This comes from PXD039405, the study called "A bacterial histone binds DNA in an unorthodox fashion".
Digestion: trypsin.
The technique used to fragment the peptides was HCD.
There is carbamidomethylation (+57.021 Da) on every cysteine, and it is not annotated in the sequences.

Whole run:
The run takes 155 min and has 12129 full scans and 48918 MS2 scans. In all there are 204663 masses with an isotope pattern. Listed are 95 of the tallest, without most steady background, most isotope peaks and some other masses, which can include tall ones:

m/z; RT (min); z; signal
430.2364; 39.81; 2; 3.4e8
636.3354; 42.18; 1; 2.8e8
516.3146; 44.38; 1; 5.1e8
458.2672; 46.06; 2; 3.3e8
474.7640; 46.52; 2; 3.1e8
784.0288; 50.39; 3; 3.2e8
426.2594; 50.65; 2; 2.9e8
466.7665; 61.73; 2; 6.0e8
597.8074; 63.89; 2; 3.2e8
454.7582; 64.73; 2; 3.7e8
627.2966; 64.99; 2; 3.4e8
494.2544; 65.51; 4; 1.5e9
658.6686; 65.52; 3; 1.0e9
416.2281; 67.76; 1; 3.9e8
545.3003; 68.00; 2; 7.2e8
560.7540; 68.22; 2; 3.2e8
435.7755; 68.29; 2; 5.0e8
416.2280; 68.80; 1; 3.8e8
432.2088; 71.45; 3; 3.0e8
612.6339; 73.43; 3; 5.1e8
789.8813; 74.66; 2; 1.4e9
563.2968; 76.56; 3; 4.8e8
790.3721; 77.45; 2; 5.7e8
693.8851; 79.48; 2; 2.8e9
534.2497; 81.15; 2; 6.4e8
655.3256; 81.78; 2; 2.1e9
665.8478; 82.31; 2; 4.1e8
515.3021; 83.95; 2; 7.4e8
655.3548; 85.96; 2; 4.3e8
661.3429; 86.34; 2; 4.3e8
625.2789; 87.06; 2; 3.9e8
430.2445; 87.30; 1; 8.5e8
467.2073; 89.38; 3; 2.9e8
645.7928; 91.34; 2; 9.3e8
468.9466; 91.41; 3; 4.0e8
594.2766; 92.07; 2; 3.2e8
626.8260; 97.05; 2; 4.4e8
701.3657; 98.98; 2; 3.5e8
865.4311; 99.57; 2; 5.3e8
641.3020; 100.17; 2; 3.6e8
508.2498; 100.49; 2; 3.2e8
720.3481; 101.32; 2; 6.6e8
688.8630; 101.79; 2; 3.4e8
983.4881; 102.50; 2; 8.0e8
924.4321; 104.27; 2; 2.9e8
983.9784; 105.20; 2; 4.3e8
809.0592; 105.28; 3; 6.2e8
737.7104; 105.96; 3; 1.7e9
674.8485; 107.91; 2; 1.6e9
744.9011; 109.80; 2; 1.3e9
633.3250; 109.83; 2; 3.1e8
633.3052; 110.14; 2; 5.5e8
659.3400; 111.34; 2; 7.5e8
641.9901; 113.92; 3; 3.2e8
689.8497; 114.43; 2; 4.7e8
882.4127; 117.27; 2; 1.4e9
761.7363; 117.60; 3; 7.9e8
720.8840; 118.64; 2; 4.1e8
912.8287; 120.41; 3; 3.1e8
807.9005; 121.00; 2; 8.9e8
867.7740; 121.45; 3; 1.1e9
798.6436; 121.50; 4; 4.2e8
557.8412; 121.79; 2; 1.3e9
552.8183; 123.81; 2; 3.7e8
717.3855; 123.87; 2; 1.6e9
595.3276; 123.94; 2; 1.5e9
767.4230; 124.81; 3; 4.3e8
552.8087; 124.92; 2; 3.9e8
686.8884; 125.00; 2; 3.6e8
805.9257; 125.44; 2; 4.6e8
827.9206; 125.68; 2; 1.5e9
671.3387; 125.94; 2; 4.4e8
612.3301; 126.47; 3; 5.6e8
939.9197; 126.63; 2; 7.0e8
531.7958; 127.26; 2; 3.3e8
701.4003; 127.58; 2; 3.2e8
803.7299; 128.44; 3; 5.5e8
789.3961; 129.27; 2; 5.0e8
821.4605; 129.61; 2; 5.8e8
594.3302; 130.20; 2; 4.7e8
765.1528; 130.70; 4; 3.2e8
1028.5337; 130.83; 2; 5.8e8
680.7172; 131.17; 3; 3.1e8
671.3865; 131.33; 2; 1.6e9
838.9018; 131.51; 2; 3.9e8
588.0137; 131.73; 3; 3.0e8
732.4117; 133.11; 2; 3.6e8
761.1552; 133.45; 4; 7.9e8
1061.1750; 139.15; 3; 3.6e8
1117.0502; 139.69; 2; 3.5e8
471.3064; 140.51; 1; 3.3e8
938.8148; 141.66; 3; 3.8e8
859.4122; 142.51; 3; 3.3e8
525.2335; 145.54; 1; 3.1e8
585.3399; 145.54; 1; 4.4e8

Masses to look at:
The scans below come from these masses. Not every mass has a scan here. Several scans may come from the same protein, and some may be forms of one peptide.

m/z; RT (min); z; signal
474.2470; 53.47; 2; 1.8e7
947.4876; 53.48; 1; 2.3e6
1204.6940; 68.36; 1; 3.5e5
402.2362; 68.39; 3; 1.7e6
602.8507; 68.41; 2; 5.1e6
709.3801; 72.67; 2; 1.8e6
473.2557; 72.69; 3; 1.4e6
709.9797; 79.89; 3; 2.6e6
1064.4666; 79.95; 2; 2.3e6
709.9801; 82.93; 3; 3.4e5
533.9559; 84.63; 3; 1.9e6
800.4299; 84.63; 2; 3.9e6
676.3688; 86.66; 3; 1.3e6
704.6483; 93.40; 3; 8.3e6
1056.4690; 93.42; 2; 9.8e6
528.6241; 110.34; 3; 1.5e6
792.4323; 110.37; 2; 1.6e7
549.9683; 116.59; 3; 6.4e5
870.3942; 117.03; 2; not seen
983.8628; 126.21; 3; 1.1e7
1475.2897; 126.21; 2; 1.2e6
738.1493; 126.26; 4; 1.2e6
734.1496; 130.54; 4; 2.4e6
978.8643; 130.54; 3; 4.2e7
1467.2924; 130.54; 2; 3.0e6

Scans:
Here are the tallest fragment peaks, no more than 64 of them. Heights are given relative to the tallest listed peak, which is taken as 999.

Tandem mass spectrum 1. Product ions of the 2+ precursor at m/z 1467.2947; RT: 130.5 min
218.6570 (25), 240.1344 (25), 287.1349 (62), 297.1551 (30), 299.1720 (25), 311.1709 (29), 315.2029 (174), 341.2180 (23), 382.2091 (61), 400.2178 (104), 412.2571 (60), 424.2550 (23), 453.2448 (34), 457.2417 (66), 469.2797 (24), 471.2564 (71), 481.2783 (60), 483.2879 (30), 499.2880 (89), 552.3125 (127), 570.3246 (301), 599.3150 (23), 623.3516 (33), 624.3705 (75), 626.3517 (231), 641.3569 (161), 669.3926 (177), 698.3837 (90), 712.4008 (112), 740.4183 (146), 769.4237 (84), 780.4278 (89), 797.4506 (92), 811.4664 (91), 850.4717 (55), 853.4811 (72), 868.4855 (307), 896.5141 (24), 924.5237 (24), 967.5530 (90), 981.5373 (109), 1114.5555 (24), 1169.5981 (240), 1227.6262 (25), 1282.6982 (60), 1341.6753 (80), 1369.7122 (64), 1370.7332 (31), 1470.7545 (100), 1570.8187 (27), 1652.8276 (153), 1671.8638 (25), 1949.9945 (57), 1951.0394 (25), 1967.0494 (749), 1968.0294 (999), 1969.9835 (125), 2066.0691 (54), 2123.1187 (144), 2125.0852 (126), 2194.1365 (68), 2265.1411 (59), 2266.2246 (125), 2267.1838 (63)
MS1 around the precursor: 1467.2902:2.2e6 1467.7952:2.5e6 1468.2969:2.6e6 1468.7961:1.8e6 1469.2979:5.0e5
Explained peaks:
* 1967.0494 = y20+
* 868.4855 = b10+
* 570.3246 = b6+
* 1169.5981 = y12+
* 626.3517 = y6+
* 669.3926 = b7+
* 315.2029 = y3+
* 740.4183 = b8+
* 2123.1187 = y22+
* 552.3125 = b6-H2O+
* 981.5373 = y10+
* 400.2178 = int(SAQL)
* 1470.7545 = y15+
* 811.4664 = b9+
* 967.5530 = b11+
* 853.4811 = y8+
* 2194.1365 = y23+
* 457.2417 = b5+
* 1369.7122 = y14+
* 287.1349 = int(SAQ)
* 412.2571 = int(AQLV)
* 1282.6982 = y13+
* 1949.9945 = y20-NH3+
* 850.4717 = b10-H2O+
* 2066.0691 = y21+
* 297.1551 = int(PAQ)
* 311.1709 = b4-H2O+
* 299.1720 = int(ALN)
* 240.1344 = b3-H2O+
* 924.5237 = y9+
* 341.2180 = int(QLV)
* 424.2550 = int(LNPV)
Suggested sequence: AVSAQLVAAGVPAQTVTSIGMGALNPVDPAK - 99%

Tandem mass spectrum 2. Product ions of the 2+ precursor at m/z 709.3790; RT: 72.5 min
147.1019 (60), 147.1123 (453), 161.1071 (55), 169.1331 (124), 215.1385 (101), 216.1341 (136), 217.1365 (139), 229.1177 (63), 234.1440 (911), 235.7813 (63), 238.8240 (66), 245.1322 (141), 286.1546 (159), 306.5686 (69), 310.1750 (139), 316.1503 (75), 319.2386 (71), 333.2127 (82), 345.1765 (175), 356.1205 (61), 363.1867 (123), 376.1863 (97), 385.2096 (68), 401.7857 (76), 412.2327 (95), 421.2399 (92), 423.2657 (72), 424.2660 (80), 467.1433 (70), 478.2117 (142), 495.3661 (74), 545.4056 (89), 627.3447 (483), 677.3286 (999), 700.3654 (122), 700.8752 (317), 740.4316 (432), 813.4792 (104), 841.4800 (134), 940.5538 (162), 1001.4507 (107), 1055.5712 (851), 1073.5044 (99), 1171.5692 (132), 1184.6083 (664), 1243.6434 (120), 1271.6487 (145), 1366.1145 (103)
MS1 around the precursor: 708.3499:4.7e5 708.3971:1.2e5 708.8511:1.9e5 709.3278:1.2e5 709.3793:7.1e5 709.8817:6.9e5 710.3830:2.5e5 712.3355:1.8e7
Explained peaks:
* 234.1440 = y2+
* 1055.5712 = b9+
* 1184.6083 = b10+
* 627.3447 = b5+
* 147.1123 = y1+
* 740.4316 = b6+
* 700.8752 = precursor-NH3++
* 345.1765 = y3-H2O+
* 940.5538 = b8+
* 1271.6487 = b11+
* 478.2117 = y4+
* 216.1341 = y2-H2O+
* 841.4800 = b7+
* 363.1867 = y3+
* 700.3654 = precursor-H2O++
* 1243.6434 = y11-H2O+
* 813.4792 = a7+
* 215.1385 = int(IT)
* 412.2327 = b7-H2O++
* 421.2399 = b7++
* 316.1503 = int(TVD)
* 229.1177 = int(VE)
Suggested sequence: RVEIEITVDESK - 99%

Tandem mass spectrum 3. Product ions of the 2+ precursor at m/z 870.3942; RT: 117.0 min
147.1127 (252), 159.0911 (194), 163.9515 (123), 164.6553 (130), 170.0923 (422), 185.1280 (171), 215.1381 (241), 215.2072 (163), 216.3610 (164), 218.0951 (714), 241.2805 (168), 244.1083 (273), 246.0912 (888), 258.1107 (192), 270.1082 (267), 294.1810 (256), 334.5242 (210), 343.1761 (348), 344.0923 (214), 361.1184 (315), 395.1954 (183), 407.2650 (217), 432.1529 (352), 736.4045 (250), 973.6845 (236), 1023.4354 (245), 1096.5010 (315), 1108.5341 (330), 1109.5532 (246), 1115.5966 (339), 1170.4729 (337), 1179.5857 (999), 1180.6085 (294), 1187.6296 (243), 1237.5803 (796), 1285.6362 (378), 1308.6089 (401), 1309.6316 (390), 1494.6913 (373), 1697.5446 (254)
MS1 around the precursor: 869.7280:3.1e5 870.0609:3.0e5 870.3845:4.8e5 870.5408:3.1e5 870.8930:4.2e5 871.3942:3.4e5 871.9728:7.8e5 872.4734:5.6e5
Explained peaks:
* 246.0912 = b2+
* 1237.5803 = y10+
* 218.0951 = a2+
* 1308.6089 = y11+
* 1494.6913 = y13+
* 432.1529 = b4+
* 1108.5341 = y9+
* 361.1184 = b3+
* 294.1810 = y2+
* 147.1127 = y1+
* 407.2650 = y3+
* 344.0923 = b3-NH3+
* 258.1107 = int(DAA)
Suggested sequence: NMDAAENCVQEALFK - 99%

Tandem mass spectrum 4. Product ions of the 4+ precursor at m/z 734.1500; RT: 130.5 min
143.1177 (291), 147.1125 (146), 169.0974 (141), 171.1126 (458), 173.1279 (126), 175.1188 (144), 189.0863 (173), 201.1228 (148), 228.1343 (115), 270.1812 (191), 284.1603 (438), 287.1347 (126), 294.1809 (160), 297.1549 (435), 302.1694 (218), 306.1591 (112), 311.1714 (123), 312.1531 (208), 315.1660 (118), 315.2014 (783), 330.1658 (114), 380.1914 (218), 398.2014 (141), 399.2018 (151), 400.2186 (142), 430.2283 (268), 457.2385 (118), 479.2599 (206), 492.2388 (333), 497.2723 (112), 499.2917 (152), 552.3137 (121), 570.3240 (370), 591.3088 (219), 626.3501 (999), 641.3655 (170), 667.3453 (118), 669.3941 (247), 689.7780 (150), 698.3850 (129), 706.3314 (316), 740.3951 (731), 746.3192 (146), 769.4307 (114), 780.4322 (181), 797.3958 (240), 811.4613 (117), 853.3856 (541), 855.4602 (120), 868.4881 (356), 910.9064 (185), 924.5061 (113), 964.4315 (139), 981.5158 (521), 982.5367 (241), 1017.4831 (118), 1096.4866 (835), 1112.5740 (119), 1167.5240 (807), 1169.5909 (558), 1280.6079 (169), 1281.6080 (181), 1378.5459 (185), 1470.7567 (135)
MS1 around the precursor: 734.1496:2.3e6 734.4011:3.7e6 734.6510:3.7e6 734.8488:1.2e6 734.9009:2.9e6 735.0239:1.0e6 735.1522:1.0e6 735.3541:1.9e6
The same neutral mass as scan 1, at another charge and at about the same time. Shared peaks include that scan's b7+, b9+, b10+, y3+, y6+, y9+, y12+ and y15+.
Explained peaks:
* 626.3501 = y6+
* 315.2014 = y3+
* 740.3951 = y7+
* 1169.5909 = y12+
* 171.1126 = b2+
* 284.1603 = int(TVT-H2O)
* 297.1549 = int(PAQ)
* 570.3240 = b6+
* 868.4881 = b10+
* 143.1177 = a2+
* 430.2283 = y4+
* 669.3941 = b7+
* 302.1694 = int(TVT)
* 312.1531 = int(PVD)
* 201.1228 = y2-NH3+
* 147.1125 = y1+
* 400.2186 = int(SAQL)
* 398.2014 = int(PAQT)
* 1470.7567 = y15+
* 287.1347 = int(SAQ)
* 311.1714 = b4-H2O+
* 552.3137 = b6-H2O+
* 1112.5740 = y11+
* 457.2385 = b5+
* 811.4613 = b9+
* 228.1343 = int(AGV)
* 924.5061 = y9+
* 497.2723 = int(PAQTV)
Suggested sequence: AVSAQLVAAGVPAQTVTSIGMGALNPVDPAK - 99%

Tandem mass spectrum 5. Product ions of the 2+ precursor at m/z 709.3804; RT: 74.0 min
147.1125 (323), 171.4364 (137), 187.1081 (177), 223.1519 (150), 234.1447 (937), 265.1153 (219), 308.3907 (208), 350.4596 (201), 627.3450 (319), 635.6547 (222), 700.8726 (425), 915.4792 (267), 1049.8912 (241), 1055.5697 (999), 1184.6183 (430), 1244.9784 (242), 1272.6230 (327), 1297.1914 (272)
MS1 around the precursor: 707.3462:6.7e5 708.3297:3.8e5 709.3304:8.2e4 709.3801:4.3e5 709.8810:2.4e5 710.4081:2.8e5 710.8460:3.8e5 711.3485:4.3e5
Same precursor as scan 2, but 2 min later. The peaks in common include that scan's b5+, b9+, b10+, y1+ and y2+.
Explained peaks:
* 1055.5697 = b9+
* 234.1447 = y2+
* 1184.6183 = b10+
* 700.8726 = precursor-NH3++
* 147.1125 = y1+
* 627.3450 = b5+
Suggested sequence: RVEIEITVDESK - 90%

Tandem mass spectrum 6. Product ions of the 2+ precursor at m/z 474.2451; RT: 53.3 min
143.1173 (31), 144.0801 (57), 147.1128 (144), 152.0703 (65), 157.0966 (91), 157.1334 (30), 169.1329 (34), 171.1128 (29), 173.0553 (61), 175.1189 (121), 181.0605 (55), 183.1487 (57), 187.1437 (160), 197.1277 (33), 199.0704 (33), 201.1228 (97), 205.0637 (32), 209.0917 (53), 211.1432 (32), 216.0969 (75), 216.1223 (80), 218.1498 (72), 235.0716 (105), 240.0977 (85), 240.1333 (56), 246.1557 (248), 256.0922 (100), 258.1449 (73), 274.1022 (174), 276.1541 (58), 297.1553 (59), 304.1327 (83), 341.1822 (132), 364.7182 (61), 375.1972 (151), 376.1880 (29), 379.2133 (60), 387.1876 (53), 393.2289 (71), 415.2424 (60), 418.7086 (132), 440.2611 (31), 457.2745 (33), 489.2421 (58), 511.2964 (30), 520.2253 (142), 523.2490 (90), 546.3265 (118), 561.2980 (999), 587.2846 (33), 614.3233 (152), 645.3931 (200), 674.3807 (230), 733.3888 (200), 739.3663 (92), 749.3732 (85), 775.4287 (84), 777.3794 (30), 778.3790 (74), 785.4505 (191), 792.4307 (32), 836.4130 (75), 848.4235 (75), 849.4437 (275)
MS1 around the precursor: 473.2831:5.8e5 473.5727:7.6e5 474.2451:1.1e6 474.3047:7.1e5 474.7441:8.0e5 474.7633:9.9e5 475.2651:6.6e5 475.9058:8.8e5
Explained peaks:
* 561.2980 = y5+
* 246.1557 = y2+
* 674.3807 = y6+
* 274.1022 = b3+
* 375.1972 = y3+
* 175.1189 = y1+
* 256.0922 = b3-H2O+
* 775.4287 = y7+
* 173.0553 = b2+
* 379.2133 = y7-H2O++
* 387.1876 = b4+
Suggested sequence: GDTLSVEAR - 99%

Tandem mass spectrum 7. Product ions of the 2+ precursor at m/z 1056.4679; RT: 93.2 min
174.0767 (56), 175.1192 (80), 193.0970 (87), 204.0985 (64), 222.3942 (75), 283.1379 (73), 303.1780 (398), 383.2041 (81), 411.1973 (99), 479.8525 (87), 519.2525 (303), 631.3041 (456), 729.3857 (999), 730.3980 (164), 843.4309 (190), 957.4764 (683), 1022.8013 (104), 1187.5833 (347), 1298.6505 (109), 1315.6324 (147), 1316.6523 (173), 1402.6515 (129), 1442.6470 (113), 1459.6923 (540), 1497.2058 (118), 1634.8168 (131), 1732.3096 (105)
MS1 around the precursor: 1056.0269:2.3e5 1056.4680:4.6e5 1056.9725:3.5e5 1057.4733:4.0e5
Explained peaks:
* 729.3857 = y6+
* 957.4764 = y8+
* 1459.6923 = y13+
* 303.1780 = y2+
* 1187.5833 = y10+
* 519.2525 = y4+
* 843.4309 = y7+
* 1315.6324 = y11+
* 193.0970 = a2+
* 175.1192 = y1+
Suggested sequence: GYTDDTGSQMVNNPLSEQR - 99%

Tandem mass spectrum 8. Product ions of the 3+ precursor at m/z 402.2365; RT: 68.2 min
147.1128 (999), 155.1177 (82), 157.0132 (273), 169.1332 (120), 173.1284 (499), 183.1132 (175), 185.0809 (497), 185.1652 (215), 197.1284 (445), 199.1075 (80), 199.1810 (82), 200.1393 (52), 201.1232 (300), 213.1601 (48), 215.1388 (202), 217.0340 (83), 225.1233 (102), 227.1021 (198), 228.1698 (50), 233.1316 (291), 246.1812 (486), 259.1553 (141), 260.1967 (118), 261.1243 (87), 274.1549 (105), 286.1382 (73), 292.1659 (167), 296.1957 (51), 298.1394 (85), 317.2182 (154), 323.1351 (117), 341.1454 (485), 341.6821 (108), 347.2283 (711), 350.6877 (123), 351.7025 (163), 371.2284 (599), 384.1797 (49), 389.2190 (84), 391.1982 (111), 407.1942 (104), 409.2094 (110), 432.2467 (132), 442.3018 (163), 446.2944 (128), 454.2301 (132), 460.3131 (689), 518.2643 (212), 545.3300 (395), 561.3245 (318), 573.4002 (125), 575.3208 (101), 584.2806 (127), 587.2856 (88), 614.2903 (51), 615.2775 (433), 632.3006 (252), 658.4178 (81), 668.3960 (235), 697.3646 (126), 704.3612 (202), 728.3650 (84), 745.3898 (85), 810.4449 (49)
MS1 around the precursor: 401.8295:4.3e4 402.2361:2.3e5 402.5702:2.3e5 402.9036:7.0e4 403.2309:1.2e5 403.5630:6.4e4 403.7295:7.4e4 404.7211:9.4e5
Explained peaks:
* 147.1128 = y1+
* 347.2283 = y3+
* 460.3131 = y4+
* 246.1812 = y2+
* 341.1454 = int(PEN)
* 615.2775 = b5-NH3+
* 632.3006 = b5+
* 518.2643 = b4+
* 292.1659 = b2+
* 442.3018 = y4-H2O+
* 454.2301 = int(PENI)
* 573.4002 = y5+
* 323.1351 = int(PEN-H2O)
* 274.1549 = b2-H2O+
* 745.3898 = b6+
* 728.3650 = b6-NH3+
* 389.2190 = b3+
* 614.2903 = b5-H2O+
* 228.1698 = y2-H2O+
Suggested sequence: KYPENILTVK - 99%

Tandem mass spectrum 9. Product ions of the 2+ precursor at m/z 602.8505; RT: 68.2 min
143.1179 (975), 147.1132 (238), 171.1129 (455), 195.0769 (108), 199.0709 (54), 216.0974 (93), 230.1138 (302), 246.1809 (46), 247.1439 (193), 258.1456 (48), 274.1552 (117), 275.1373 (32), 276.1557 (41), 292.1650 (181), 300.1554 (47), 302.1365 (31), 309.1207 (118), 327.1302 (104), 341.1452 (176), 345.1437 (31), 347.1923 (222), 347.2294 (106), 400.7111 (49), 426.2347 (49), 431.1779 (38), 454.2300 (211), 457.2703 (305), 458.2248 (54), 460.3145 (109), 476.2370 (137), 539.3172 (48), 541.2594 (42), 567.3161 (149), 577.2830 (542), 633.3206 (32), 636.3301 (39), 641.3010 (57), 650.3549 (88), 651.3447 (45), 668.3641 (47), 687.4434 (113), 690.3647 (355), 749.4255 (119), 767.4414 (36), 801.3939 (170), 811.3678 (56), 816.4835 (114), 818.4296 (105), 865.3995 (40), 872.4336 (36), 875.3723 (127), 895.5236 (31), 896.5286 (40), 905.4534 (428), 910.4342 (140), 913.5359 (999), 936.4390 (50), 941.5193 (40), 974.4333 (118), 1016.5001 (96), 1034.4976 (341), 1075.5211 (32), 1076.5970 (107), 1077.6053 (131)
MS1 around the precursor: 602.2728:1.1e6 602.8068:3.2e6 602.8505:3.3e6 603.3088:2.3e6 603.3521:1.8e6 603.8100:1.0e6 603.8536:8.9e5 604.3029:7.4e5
The same neutral mass as scan 8, in a different charge state and at about the same time. Recurring here: scan 8's b2+, y1+, y2+, y3+ and y4+.
Explained peaks:
* 913.5359 = y8+
* 457.2703 = y8++
* 147.1132 = y1+
* 454.2300 = int(PENI)
* 292.1650 = b2+
* 341.1452 = int(PEN)
* 567.3161 = int(PENIL)
* 1077.6053 = y9+ 13C
* 274.1552 = b2-H2O+
* 816.4835 = y7+
* 687.4434 = y6+
* 460.3145 = y4+
* 1076.5970 = y9+
* 347.2294 = y3+
* 668.3641 = int(PENILT)
* 246.1809 = y2+
* 941.5193 = b8-H2O+
* 275.1373 = b2-NH3+
* 895.5236 = y8-H2O+
Suggested sequence: KYPENILTVK - 99%
Apparently also in the isolation window: GIESQITEAEK, 2+, precursor 602.81. Ions: b2+ 171.1129, y2+ 276.1557, b3+ 300.1554, y3+ 347.1923, y4+ 476.2370, y5+ 577.2830, y6+ 690.3647, y7+ 818.4296, y8+ 905.4534, y9+ 1034.4976

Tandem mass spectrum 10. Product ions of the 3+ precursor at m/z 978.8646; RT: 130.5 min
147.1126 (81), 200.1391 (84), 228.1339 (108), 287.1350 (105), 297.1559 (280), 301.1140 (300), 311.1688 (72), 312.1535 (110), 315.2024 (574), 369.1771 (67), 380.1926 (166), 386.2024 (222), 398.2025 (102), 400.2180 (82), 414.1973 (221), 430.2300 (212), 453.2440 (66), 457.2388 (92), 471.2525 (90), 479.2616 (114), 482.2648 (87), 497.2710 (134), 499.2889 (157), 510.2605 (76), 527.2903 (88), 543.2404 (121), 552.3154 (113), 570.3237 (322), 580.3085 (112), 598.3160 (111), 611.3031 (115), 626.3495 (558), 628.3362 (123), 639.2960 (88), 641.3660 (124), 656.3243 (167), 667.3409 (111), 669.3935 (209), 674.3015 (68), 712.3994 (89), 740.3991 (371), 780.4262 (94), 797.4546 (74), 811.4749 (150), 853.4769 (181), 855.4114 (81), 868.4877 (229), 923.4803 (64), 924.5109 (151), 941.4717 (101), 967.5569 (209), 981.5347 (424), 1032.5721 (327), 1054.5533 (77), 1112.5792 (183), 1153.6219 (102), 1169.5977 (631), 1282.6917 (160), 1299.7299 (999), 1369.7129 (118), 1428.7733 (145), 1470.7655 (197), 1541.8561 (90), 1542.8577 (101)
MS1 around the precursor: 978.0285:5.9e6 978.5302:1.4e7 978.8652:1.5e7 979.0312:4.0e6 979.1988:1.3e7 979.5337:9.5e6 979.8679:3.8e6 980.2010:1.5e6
Explained peaks:
* 1169.5977 = y12+
* 315.2024 = y3+
* 626.3495 = y6+
* 981.5347 = y10+
* 740.3991 = y7+
* 570.3237 = b6+
* 297.1559 = int(PAQ)
* 868.4877 = b10+
* 386.2024 = int(VSAQ)
* 430.2300 = y4+
* 669.3935 = b7+
* 967.5569 = b11+
* 1470.7655 = y15+
* 1112.5792 = y11+
* 853.4769 = y8+
* 1282.6917 = y13+
* 924.5109 = y9+
* 497.2710 = int(PAQTV)
* 1369.7129 = y14+
* 552.3154 = b6-H2O+
* 598.3160 = int(PAQTVT)
* 312.1535 = int(PVD)
* 228.1339 = int(LN)
* 287.1350 = int(SAQ)
* 398.2025 = int(PAQT)
* 457.2388 = b5+
* 482.2648 = y10-H2O++
* 200.1391 = y2-H2O+
* 400.2180 = int(SAQL)
* 147.1126 = y1+
* 311.1688 = b4-H2O+
Suggested sequence: AVSAQLVAAGVPAQTVTSIGMGALNPVDPAK picked at isotope +1 - 98%

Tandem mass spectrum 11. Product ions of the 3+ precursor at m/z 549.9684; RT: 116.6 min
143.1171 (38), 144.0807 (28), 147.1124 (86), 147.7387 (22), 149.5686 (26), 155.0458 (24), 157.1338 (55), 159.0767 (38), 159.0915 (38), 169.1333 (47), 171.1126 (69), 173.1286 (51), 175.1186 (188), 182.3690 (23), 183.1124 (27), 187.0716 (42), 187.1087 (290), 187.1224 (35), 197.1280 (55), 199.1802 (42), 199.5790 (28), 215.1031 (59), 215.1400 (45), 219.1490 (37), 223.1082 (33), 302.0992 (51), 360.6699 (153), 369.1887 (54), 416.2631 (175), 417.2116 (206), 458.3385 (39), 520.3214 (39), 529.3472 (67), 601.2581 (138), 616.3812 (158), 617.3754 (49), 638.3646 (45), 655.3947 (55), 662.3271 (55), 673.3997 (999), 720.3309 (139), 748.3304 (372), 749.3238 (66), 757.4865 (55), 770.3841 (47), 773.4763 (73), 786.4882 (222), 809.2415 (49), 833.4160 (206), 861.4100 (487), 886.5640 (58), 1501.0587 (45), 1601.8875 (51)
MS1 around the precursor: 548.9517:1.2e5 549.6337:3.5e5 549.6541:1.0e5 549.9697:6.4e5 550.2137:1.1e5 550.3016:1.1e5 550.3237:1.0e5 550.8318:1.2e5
Explained peaks:
* 673.3997 = y6+
* 861.4100 = b7+
* 748.3304 = b6+
* 786.4882 = y7+
* 833.4160 = a7+
* 175.1186 = y1+
* 416.2631 = y3+
* 616.3812 = y5+
* 720.3309 = a6+
* 601.2581 = b5+
* 171.1126 = int(LG)
* 529.3472 = y4+
* 655.3947 = y6-H2O+
* 143.1171 = int(LG-CO)
Suggested sequence: AEERDFLLGSLQLR picked at isotope +1 - 99%

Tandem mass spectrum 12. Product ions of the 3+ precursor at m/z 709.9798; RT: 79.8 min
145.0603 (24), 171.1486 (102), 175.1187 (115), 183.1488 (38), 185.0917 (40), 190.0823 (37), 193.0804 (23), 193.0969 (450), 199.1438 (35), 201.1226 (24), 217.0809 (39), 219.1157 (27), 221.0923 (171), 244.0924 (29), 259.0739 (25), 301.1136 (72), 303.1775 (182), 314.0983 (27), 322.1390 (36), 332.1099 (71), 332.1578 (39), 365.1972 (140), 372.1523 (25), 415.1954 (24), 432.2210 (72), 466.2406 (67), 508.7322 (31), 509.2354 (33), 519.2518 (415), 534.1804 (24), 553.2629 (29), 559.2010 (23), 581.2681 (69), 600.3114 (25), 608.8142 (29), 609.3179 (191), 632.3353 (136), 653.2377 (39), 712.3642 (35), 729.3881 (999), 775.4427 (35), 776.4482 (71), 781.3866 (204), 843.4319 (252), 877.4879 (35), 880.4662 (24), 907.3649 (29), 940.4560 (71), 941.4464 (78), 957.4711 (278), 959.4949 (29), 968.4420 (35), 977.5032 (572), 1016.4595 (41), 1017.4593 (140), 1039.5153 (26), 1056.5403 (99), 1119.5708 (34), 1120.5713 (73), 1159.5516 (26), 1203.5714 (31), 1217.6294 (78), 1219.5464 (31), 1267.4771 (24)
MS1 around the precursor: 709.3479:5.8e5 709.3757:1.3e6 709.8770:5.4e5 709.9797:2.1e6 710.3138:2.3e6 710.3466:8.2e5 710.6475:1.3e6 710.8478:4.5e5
Against scan 7, the neutral mass is about 16.00 Da heavier. Recurring here: scan 7's y1+, y2+, y4+, y6+, y7+ and y8+. Shifted by that mass: that scan's y10+ to 1203.5714.
Explained peaks:
* 729.3881 = y6+
* 193.0969 = a2+
* 519.2518 = y4+
* 957.4711 = y8+
* 843.4319 = y7+
* 303.1775 = y2+
* 221.0923 = b2+
* 365.1972 = y6++
* 632.3353 = y5+
* 175.1187 = y1+
* 1056.5403 = y9+
* 432.2210 = y3+
* 332.1099 = int(TDD)
* 940.4560 = y8-NH3+
* 653.2377 = b6+
* 217.0809 = int(TD)
* 322.1390 = b3+
* 712.3642 = y6-NH3+
* 1203.5714 = y10+
* 314.0983 = int(TDD-H2O)
* 1039.5153 = y9-NH3+
* 201.1226 = int(LS)
* 145.0603 = int(GS)
* 534.1804 = b5-H2O+
* 415.1954 = y3-NH3+
* 1267.4771 = b12-H2O+
Suggested sequence: GYTDDTGSQM(+15.99)VNNPLSEQR - 99%

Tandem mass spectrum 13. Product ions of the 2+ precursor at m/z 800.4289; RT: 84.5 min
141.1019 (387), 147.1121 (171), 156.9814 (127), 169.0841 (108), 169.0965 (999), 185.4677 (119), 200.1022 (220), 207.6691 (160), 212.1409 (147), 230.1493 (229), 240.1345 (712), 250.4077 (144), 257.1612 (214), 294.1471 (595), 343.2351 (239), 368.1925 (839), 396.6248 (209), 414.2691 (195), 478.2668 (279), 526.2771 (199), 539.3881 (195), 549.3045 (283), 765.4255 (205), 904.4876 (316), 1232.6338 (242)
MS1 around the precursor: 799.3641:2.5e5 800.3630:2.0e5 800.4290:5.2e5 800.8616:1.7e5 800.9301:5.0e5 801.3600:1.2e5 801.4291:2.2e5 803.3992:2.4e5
Explained peaks:
* 169.0965 = b2+
* 368.1925 = b4+
* 240.1345 = b3+
* 294.1471 = y2+
* 141.1019 = a2+
* 904.4876 = y8+
* 549.3045 = y5+
* 478.2668 = y4+
* 343.2351 = y3-CH4SO+
* 230.1493 = y2-CH4SO+
* 200.1022 = int(AQ)
* 414.2691 = y4-CH4SO+
* 147.1121 = y1+
* 212.1409 = a3+
Suggested sequence: PAAQTNINQLAAIM(+15.99)K - 99%

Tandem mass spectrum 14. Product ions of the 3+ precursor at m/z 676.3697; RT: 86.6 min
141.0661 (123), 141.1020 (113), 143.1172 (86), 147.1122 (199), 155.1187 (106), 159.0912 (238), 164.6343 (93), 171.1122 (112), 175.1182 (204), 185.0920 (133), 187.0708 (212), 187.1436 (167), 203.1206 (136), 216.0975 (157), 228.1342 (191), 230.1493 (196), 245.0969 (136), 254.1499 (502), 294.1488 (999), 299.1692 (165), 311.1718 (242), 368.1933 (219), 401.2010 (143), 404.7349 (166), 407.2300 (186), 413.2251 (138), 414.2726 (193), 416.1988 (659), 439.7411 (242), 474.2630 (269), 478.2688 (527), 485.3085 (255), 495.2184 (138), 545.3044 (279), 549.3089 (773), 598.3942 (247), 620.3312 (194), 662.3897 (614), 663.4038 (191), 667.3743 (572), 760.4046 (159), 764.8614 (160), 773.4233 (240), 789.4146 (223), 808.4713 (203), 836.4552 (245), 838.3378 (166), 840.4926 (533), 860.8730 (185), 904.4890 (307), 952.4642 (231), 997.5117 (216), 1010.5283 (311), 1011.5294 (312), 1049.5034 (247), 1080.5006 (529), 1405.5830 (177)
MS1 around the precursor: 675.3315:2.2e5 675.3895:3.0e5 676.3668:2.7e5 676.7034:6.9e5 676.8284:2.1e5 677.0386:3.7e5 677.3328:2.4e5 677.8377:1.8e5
Against scan 13, this peptide measures about 427.24 Da heavier. Shared peaks include scan 13's y1+, y2+, y4+, y5+ and y8+. Shifted by that mass: scan 13's b3+ to 667.3743 (b7+ here).
Explained peaks:
* 294.1488 = y2+
* 549.3089 = y5+
* 662.3897 = y6+
* 667.3743 = b7+
* 840.4926 = y8-CH4SO+
* 478.2688 = y4+
* 254.1499 = b5-H2O++
* 1011.5294 = b10+ 13C
* 1010.5283 = b10+
* 904.4890 = y8+
* 485.3085 = y5-CH4SO+
* 598.3942 = y6-CH4SO+
* 439.7411 = b9-H2O++
* 773.4233 = y7-NH3+
* 368.1933 = int(PAAQ)
* 187.0708 = b2+
* 147.1122 = y1+
* 230.1493 = y2-CH4SO+
* 414.2726 = y4-CH4SO+
* 407.2300 = y3+
Suggested sequence: ADLKPAAQTNINQLAAIM(+15.99)K - 99%

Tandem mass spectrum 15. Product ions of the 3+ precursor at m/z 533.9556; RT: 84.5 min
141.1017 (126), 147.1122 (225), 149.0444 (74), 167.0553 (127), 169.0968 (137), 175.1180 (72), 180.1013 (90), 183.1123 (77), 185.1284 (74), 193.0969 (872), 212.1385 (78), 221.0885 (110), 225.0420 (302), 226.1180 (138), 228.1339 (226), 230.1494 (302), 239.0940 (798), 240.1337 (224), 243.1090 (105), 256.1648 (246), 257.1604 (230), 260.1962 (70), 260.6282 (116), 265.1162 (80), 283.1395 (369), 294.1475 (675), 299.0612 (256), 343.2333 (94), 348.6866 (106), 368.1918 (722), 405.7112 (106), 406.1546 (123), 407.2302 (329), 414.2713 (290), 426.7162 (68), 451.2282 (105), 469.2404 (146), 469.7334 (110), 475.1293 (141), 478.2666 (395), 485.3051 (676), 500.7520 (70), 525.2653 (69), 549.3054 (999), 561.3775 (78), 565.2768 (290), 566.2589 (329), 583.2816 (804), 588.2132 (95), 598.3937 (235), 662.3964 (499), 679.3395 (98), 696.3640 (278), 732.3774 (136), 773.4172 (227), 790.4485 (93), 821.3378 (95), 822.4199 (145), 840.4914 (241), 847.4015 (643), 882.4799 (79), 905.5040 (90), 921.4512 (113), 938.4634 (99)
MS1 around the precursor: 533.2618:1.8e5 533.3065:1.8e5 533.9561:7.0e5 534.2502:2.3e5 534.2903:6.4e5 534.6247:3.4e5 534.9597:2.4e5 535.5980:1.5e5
The same neutral mass as scan 13, at another charge and at about the same time. Shared peaks include scan 13's b2+, b3+, b4+, y1+, y2+, y4+ and y5+.
Explained peaks:
* 549.3054 = y5+
* 583.2816 = b6+
* 368.1918 = b4+
* 485.3051 = y5-CH4SO+
* 294.1475 = y2+
* 662.3964 = y6+
* 478.2666 = y4+
* 407.2302 = y3+
* 566.2589 = b6-NH3+
* 230.1494 = y2-CH4SO+
* 565.2768 = b6-H2O+
* 414.2713 = y4-CH4SO+
* 696.3640 = b7+
* 256.1648 = int(LAA)
* 840.4914 = y8-CH4SO+
* 598.3937 = y6-CH4SO+
* 773.4172 = y7-NH3+
* 228.1339 = int(NI)
* 147.1122 = y1+
* 240.1337 = b3+
* 469.2404 = b5+
* 169.0968 = b2+
* 141.1017 = a2+
* 451.2282 = b5-H2O+
* 243.1090 = int(NQ)
* 938.4634 = b9+
* 679.3395 = b7-NH3+
* 343.2333 = y3-CH4SO+
* 790.4485 = y7+
* 212.1385 = a3+
* 185.1284 = int(LA)
Suggested sequence: PAAQTNINQLAAIM(+15.99)K - 99%

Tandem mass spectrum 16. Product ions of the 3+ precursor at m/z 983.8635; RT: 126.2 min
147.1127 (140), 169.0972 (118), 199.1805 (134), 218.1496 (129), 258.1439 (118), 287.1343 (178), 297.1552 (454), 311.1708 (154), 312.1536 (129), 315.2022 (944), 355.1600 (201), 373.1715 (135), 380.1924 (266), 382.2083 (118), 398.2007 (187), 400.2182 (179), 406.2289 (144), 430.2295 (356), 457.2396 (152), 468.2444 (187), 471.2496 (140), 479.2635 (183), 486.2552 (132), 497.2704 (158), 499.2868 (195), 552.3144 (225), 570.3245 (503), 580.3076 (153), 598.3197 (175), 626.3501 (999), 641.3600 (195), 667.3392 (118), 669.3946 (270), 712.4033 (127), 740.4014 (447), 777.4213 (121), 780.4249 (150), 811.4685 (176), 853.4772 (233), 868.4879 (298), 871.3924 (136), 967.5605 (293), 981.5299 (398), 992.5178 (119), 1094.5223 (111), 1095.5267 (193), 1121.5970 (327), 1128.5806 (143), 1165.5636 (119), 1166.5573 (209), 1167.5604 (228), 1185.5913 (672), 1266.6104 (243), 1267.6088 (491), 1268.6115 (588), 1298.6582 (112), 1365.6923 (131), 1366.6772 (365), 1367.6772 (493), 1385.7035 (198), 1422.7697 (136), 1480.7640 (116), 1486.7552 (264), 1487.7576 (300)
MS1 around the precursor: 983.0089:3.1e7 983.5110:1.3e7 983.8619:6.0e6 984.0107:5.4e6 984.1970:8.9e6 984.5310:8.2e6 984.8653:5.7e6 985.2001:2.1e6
Against scan 1, this peptide measures about 15.99 Da heavier. The peaks in common include that scan's b7+, b9+, b10+, b11+, y3+, y6+, y8+ and y10+. Shifted by that mass: scan 1's y12+ to 1185.5913, y14+ to 1385.7035, y15+ to 1486.7552.
Explained peaks:
* 626.3501 = y6+
* 315.2022 = y3+
* 1185.5913 = y12+
* 570.3245 = b6+
* 297.1552 = int(PAQ)
* 981.5299 = y10+
* 430.2295 = y4+
* 1121.5970 = y12-CH4SO+
* 1487.7576 = y15+ 13C
* 868.4879 = b10+
* 967.5605 = b11+
* 669.3946 = b7+
* 1486.7552 = y15+
* 853.4772 = y8+
* 552.3144 = b6-H2O+
* 1385.7035 = y14+
* 398.2007 = int(PAQT)
* 400.2182 = int(SAQL)
* 287.1343 = int(SAQ)
* 811.4685 = b9+
* 598.3197 = int(PAQTVT)
* 497.2704 = int(PAQTV)
* 311.1708 = b4-H2O+
* 457.2396 = b5+
* 1128.5806 = y11+
* 147.1127 = y1+
* 218.1496 = y2+
* 312.1536 = int(PVD)
* 169.0972 = int(PA)
* 258.1439 = b3+
Suggested sequence: AVSAQLVAAGVPAQTVTSIGM(+15.99)GALNPVDPAK - 99%

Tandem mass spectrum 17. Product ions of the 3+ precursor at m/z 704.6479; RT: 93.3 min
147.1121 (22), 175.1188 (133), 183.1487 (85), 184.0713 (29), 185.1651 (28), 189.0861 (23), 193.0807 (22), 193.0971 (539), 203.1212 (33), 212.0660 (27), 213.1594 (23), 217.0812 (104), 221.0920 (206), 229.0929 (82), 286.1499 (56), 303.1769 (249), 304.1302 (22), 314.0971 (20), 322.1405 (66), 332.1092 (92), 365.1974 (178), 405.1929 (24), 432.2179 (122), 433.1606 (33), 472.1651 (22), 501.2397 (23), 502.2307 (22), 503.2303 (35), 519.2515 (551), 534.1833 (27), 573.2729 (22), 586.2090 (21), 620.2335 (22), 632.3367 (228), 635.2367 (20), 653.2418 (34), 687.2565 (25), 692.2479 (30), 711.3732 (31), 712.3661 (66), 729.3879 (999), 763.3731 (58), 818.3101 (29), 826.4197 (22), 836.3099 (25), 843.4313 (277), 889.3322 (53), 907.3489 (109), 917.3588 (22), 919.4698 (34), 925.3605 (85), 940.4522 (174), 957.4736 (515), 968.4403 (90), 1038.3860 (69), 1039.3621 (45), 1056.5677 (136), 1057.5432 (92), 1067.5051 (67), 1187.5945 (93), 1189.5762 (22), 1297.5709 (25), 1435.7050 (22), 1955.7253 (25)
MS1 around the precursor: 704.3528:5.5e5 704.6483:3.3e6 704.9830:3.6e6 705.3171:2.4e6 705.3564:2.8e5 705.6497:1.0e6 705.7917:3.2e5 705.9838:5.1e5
Same neutral mass as scan 7, in a different charge state and at about the same time. Shared peaks include that scan's y1+, y2+, y4+, y6+, y7+ and y8+.
Explained peaks:
* 729.3879 = y6+
* 519.2515 = y4+
* 193.0971 = a2+
* 957.4736 = y8+
* 843.4313 = y7+
* 303.1769 = y2+
* 632.3367 = y5+
* 221.0920 = b2+
* 365.1974 = y6++
* 940.4522 = y8-NH3+
* 175.1188 = y1+
* 432.2179 = y3+
* 907.3489 = b9-H2O+
* 217.0812 = int(TD)
* 332.1092 = int(TDD)
* 925.3605 = b9+
* 229.0929 = int(NN)
* 1038.3860 = b10-H2O+
* 712.3661 = y6-NH3+
* 322.1405 = b3+
* 286.1499 = y2-NH3+
* 1039.3621 = b10-NH3+
* 653.2418 = b6+
* 711.3732 = y6-H2O+
* 692.2479 = b7-H2O+
* 534.1833 = b5-H2O+
* 501.2397 = y4-H2O+
* 189.0861 = int(TD-CO)
* 304.1302 = b3-H2O+
* 502.2307 = y4-NH3+
* 314.0971 = int(TDD-H2O)
* 635.2367 = b6-H2O+
Suggested sequence: GYTDDTGSQMVNNPLSEQR - 99%

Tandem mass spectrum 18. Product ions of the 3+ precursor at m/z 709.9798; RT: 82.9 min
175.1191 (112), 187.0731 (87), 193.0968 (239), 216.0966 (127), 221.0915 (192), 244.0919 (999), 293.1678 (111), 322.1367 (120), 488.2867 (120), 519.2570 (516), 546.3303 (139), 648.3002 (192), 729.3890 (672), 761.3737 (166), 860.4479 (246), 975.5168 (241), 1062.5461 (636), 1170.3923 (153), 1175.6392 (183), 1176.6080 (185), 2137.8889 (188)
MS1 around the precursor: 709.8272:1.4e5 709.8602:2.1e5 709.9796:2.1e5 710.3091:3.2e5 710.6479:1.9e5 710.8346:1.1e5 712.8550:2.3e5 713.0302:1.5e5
The same precursor as scan 12, but 3 min later. Recurring here: that scan's b2+, b3+, y1+, y4+ and y6+.
Explained peaks:
* 729.3890 = y6+
* 519.2570 = y4+
* 193.0968 = a2+
* 221.0915 = b2+
* 322.1367 = b3+
* 175.1191 = y1+
Suggested sequence: GYTDDTGSQM(+15.99)VNNPLSEQR - 90%

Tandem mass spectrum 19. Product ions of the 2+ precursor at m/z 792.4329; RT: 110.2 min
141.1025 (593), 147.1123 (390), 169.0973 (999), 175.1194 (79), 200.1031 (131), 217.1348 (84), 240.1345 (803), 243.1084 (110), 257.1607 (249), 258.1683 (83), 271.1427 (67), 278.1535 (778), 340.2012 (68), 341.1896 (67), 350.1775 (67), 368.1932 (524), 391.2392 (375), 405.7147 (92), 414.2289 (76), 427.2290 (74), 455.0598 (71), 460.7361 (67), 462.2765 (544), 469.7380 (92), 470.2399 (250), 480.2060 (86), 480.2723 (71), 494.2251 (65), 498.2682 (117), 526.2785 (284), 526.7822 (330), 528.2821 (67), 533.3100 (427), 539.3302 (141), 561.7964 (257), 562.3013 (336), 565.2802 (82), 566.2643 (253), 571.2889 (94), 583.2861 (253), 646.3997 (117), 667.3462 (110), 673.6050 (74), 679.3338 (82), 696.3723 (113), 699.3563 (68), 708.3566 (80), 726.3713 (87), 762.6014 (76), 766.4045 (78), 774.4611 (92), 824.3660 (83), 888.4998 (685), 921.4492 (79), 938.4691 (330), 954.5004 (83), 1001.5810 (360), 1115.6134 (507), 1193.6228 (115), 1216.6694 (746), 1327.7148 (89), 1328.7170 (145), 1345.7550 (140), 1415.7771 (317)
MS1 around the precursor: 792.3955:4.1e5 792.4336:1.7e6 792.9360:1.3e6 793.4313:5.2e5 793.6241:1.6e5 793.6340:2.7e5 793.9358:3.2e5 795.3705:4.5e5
Compared with scan 13, the neutral mass is about 15.99 Da lighter. The peaks in common include scan 13's b2+, b3+, b4+ and y1+. Shifted by that mass: that scan's y2+ to 278.1535, y4+ to 462.2765, y5+ to 533.3100, y8+ to 888.4998.
Explained peaks:
* 169.0973 = b2+
* 240.1345 = b3+
* 278.1535 = y2+
* 1216.6694 = y11+
* 888.4998 = y8+
* 141.1025 = a2+
* 462.2765 = y4+
* 368.1932 = b4+
* 1115.6134 = y10+
* 533.3100 = y5+
* 147.1123 = y1+
* 391.2392 = y3+
* 1001.5810 = y9+
* 938.4691 = b9+
* 1415.7771 = y13+
* 566.2643 = b6-NH3+
* 583.2861 = b6+
* 470.2399 = int(NINQ)
* 200.1031 = int(AQ)
* 646.3997 = y6+
* 1193.6228 = b12+
* 696.3723 = b7+
* 243.1084 = int(NQ)
* 774.4611 = y7+
* 1327.7148 = y12-NH3+
* 565.2802 = b6-H2O+
* 679.3338 = b7-NH3+
* 921.4492 = b9-NH3+
* 427.2290 = int(NQLA)
* 340.2012 = a4+
* 271.1427 = int(AAQ)
* 350.1775 = b4-H2O+
Suggested sequence: PAAQTNINQLAAIMK - 99%

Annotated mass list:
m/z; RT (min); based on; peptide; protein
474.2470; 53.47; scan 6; GDTLSVEAR; Uncharacterized protein (Q6MMN3)
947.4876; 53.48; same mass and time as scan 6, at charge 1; GDTLSVEAR; Uncharacterized protein (Q6MMN3)
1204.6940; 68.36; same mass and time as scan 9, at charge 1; KYPENILTVK; yiaD
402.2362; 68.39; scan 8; KYPENILTVK; yiaD
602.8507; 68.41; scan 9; KYPENILTVK; yiaD
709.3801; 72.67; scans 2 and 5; RVEIEITVDESK; yiaD
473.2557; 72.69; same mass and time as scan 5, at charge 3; RVEIEITVDESK; yiaD
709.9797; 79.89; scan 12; GYTDDTGSQM(+15.99)VNNPLSEQR; yiaD
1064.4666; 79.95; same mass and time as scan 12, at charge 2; GYTDDTGSQM(+15.99)VNNPLSEQR; yiaD
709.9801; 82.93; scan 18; GYTDDTGSQM(+15.99)VNNPLSEQR; yiaD
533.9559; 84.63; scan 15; PAAQTNINQLAAIM(+15.99)K; yiaD
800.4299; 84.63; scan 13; PAAQTNINQLAAIM(+15.99)K; yiaD
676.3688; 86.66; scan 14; ADLKPAAQTNINQLAAIM(+15.99)K; yiaD
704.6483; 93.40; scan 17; GYTDDTGSQMVNNPLSEQR; yiaD
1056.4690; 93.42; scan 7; GYTDDTGSQMVNNPLSEQR; yiaD
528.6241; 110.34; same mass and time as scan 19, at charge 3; PAAQTNINQLAAIMK; yiaD
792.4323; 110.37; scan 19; PAAQTNINQLAAIMK; yiaD
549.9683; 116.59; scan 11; AEERDFLLGSLQLR picked at isotope +1; Uncharacterized protein (Q6MMN3)
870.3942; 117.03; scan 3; NMDAAENCVQEALFK; Uncharacterized protein (Q6MMN3)
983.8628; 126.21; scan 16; AVSAQLVAAGVPAQTVTSIGM(+15.99)GALNPVDPAK; yiaD
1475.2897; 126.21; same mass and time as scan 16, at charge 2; AVSAQLVAAGVPAQTVTSIGM(+15.99)GALNPVDPAK; yiaD
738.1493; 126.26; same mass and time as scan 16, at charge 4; AVSAQLVAAGVPAQTVTSIGM(+15.99)GALNPVDPAK; yiaD
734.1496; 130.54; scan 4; AVSAQLVAAGVPAQTVTSIGMGALNPVDPAK; yiaD
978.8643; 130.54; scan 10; AVSAQLVAAGVPAQTVTSIGMGALNPVDPAK picked at isotope +1; yiaD
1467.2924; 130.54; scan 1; AVSAQLVAAGVPAQTVTSIGMGALNPVDPAK; yiaD

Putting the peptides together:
- Scans 1, 2, 4, 5, 7, 8, 9, 10, 12, 13, 14, 15, 16, 17, 18 and 19: 6 peptides of Putative outer membrane protein (yiaD, Q6MJK7). These scans cover residues 109-156, 159-189 and 199-210 of its 214 residues.
- Scans 3, 6 and 11: 3 peptides of Uncharacterized protein (Bd1593, Q6MMN3). These scans cover residues 253-276 and 304-317 of its 364 residues.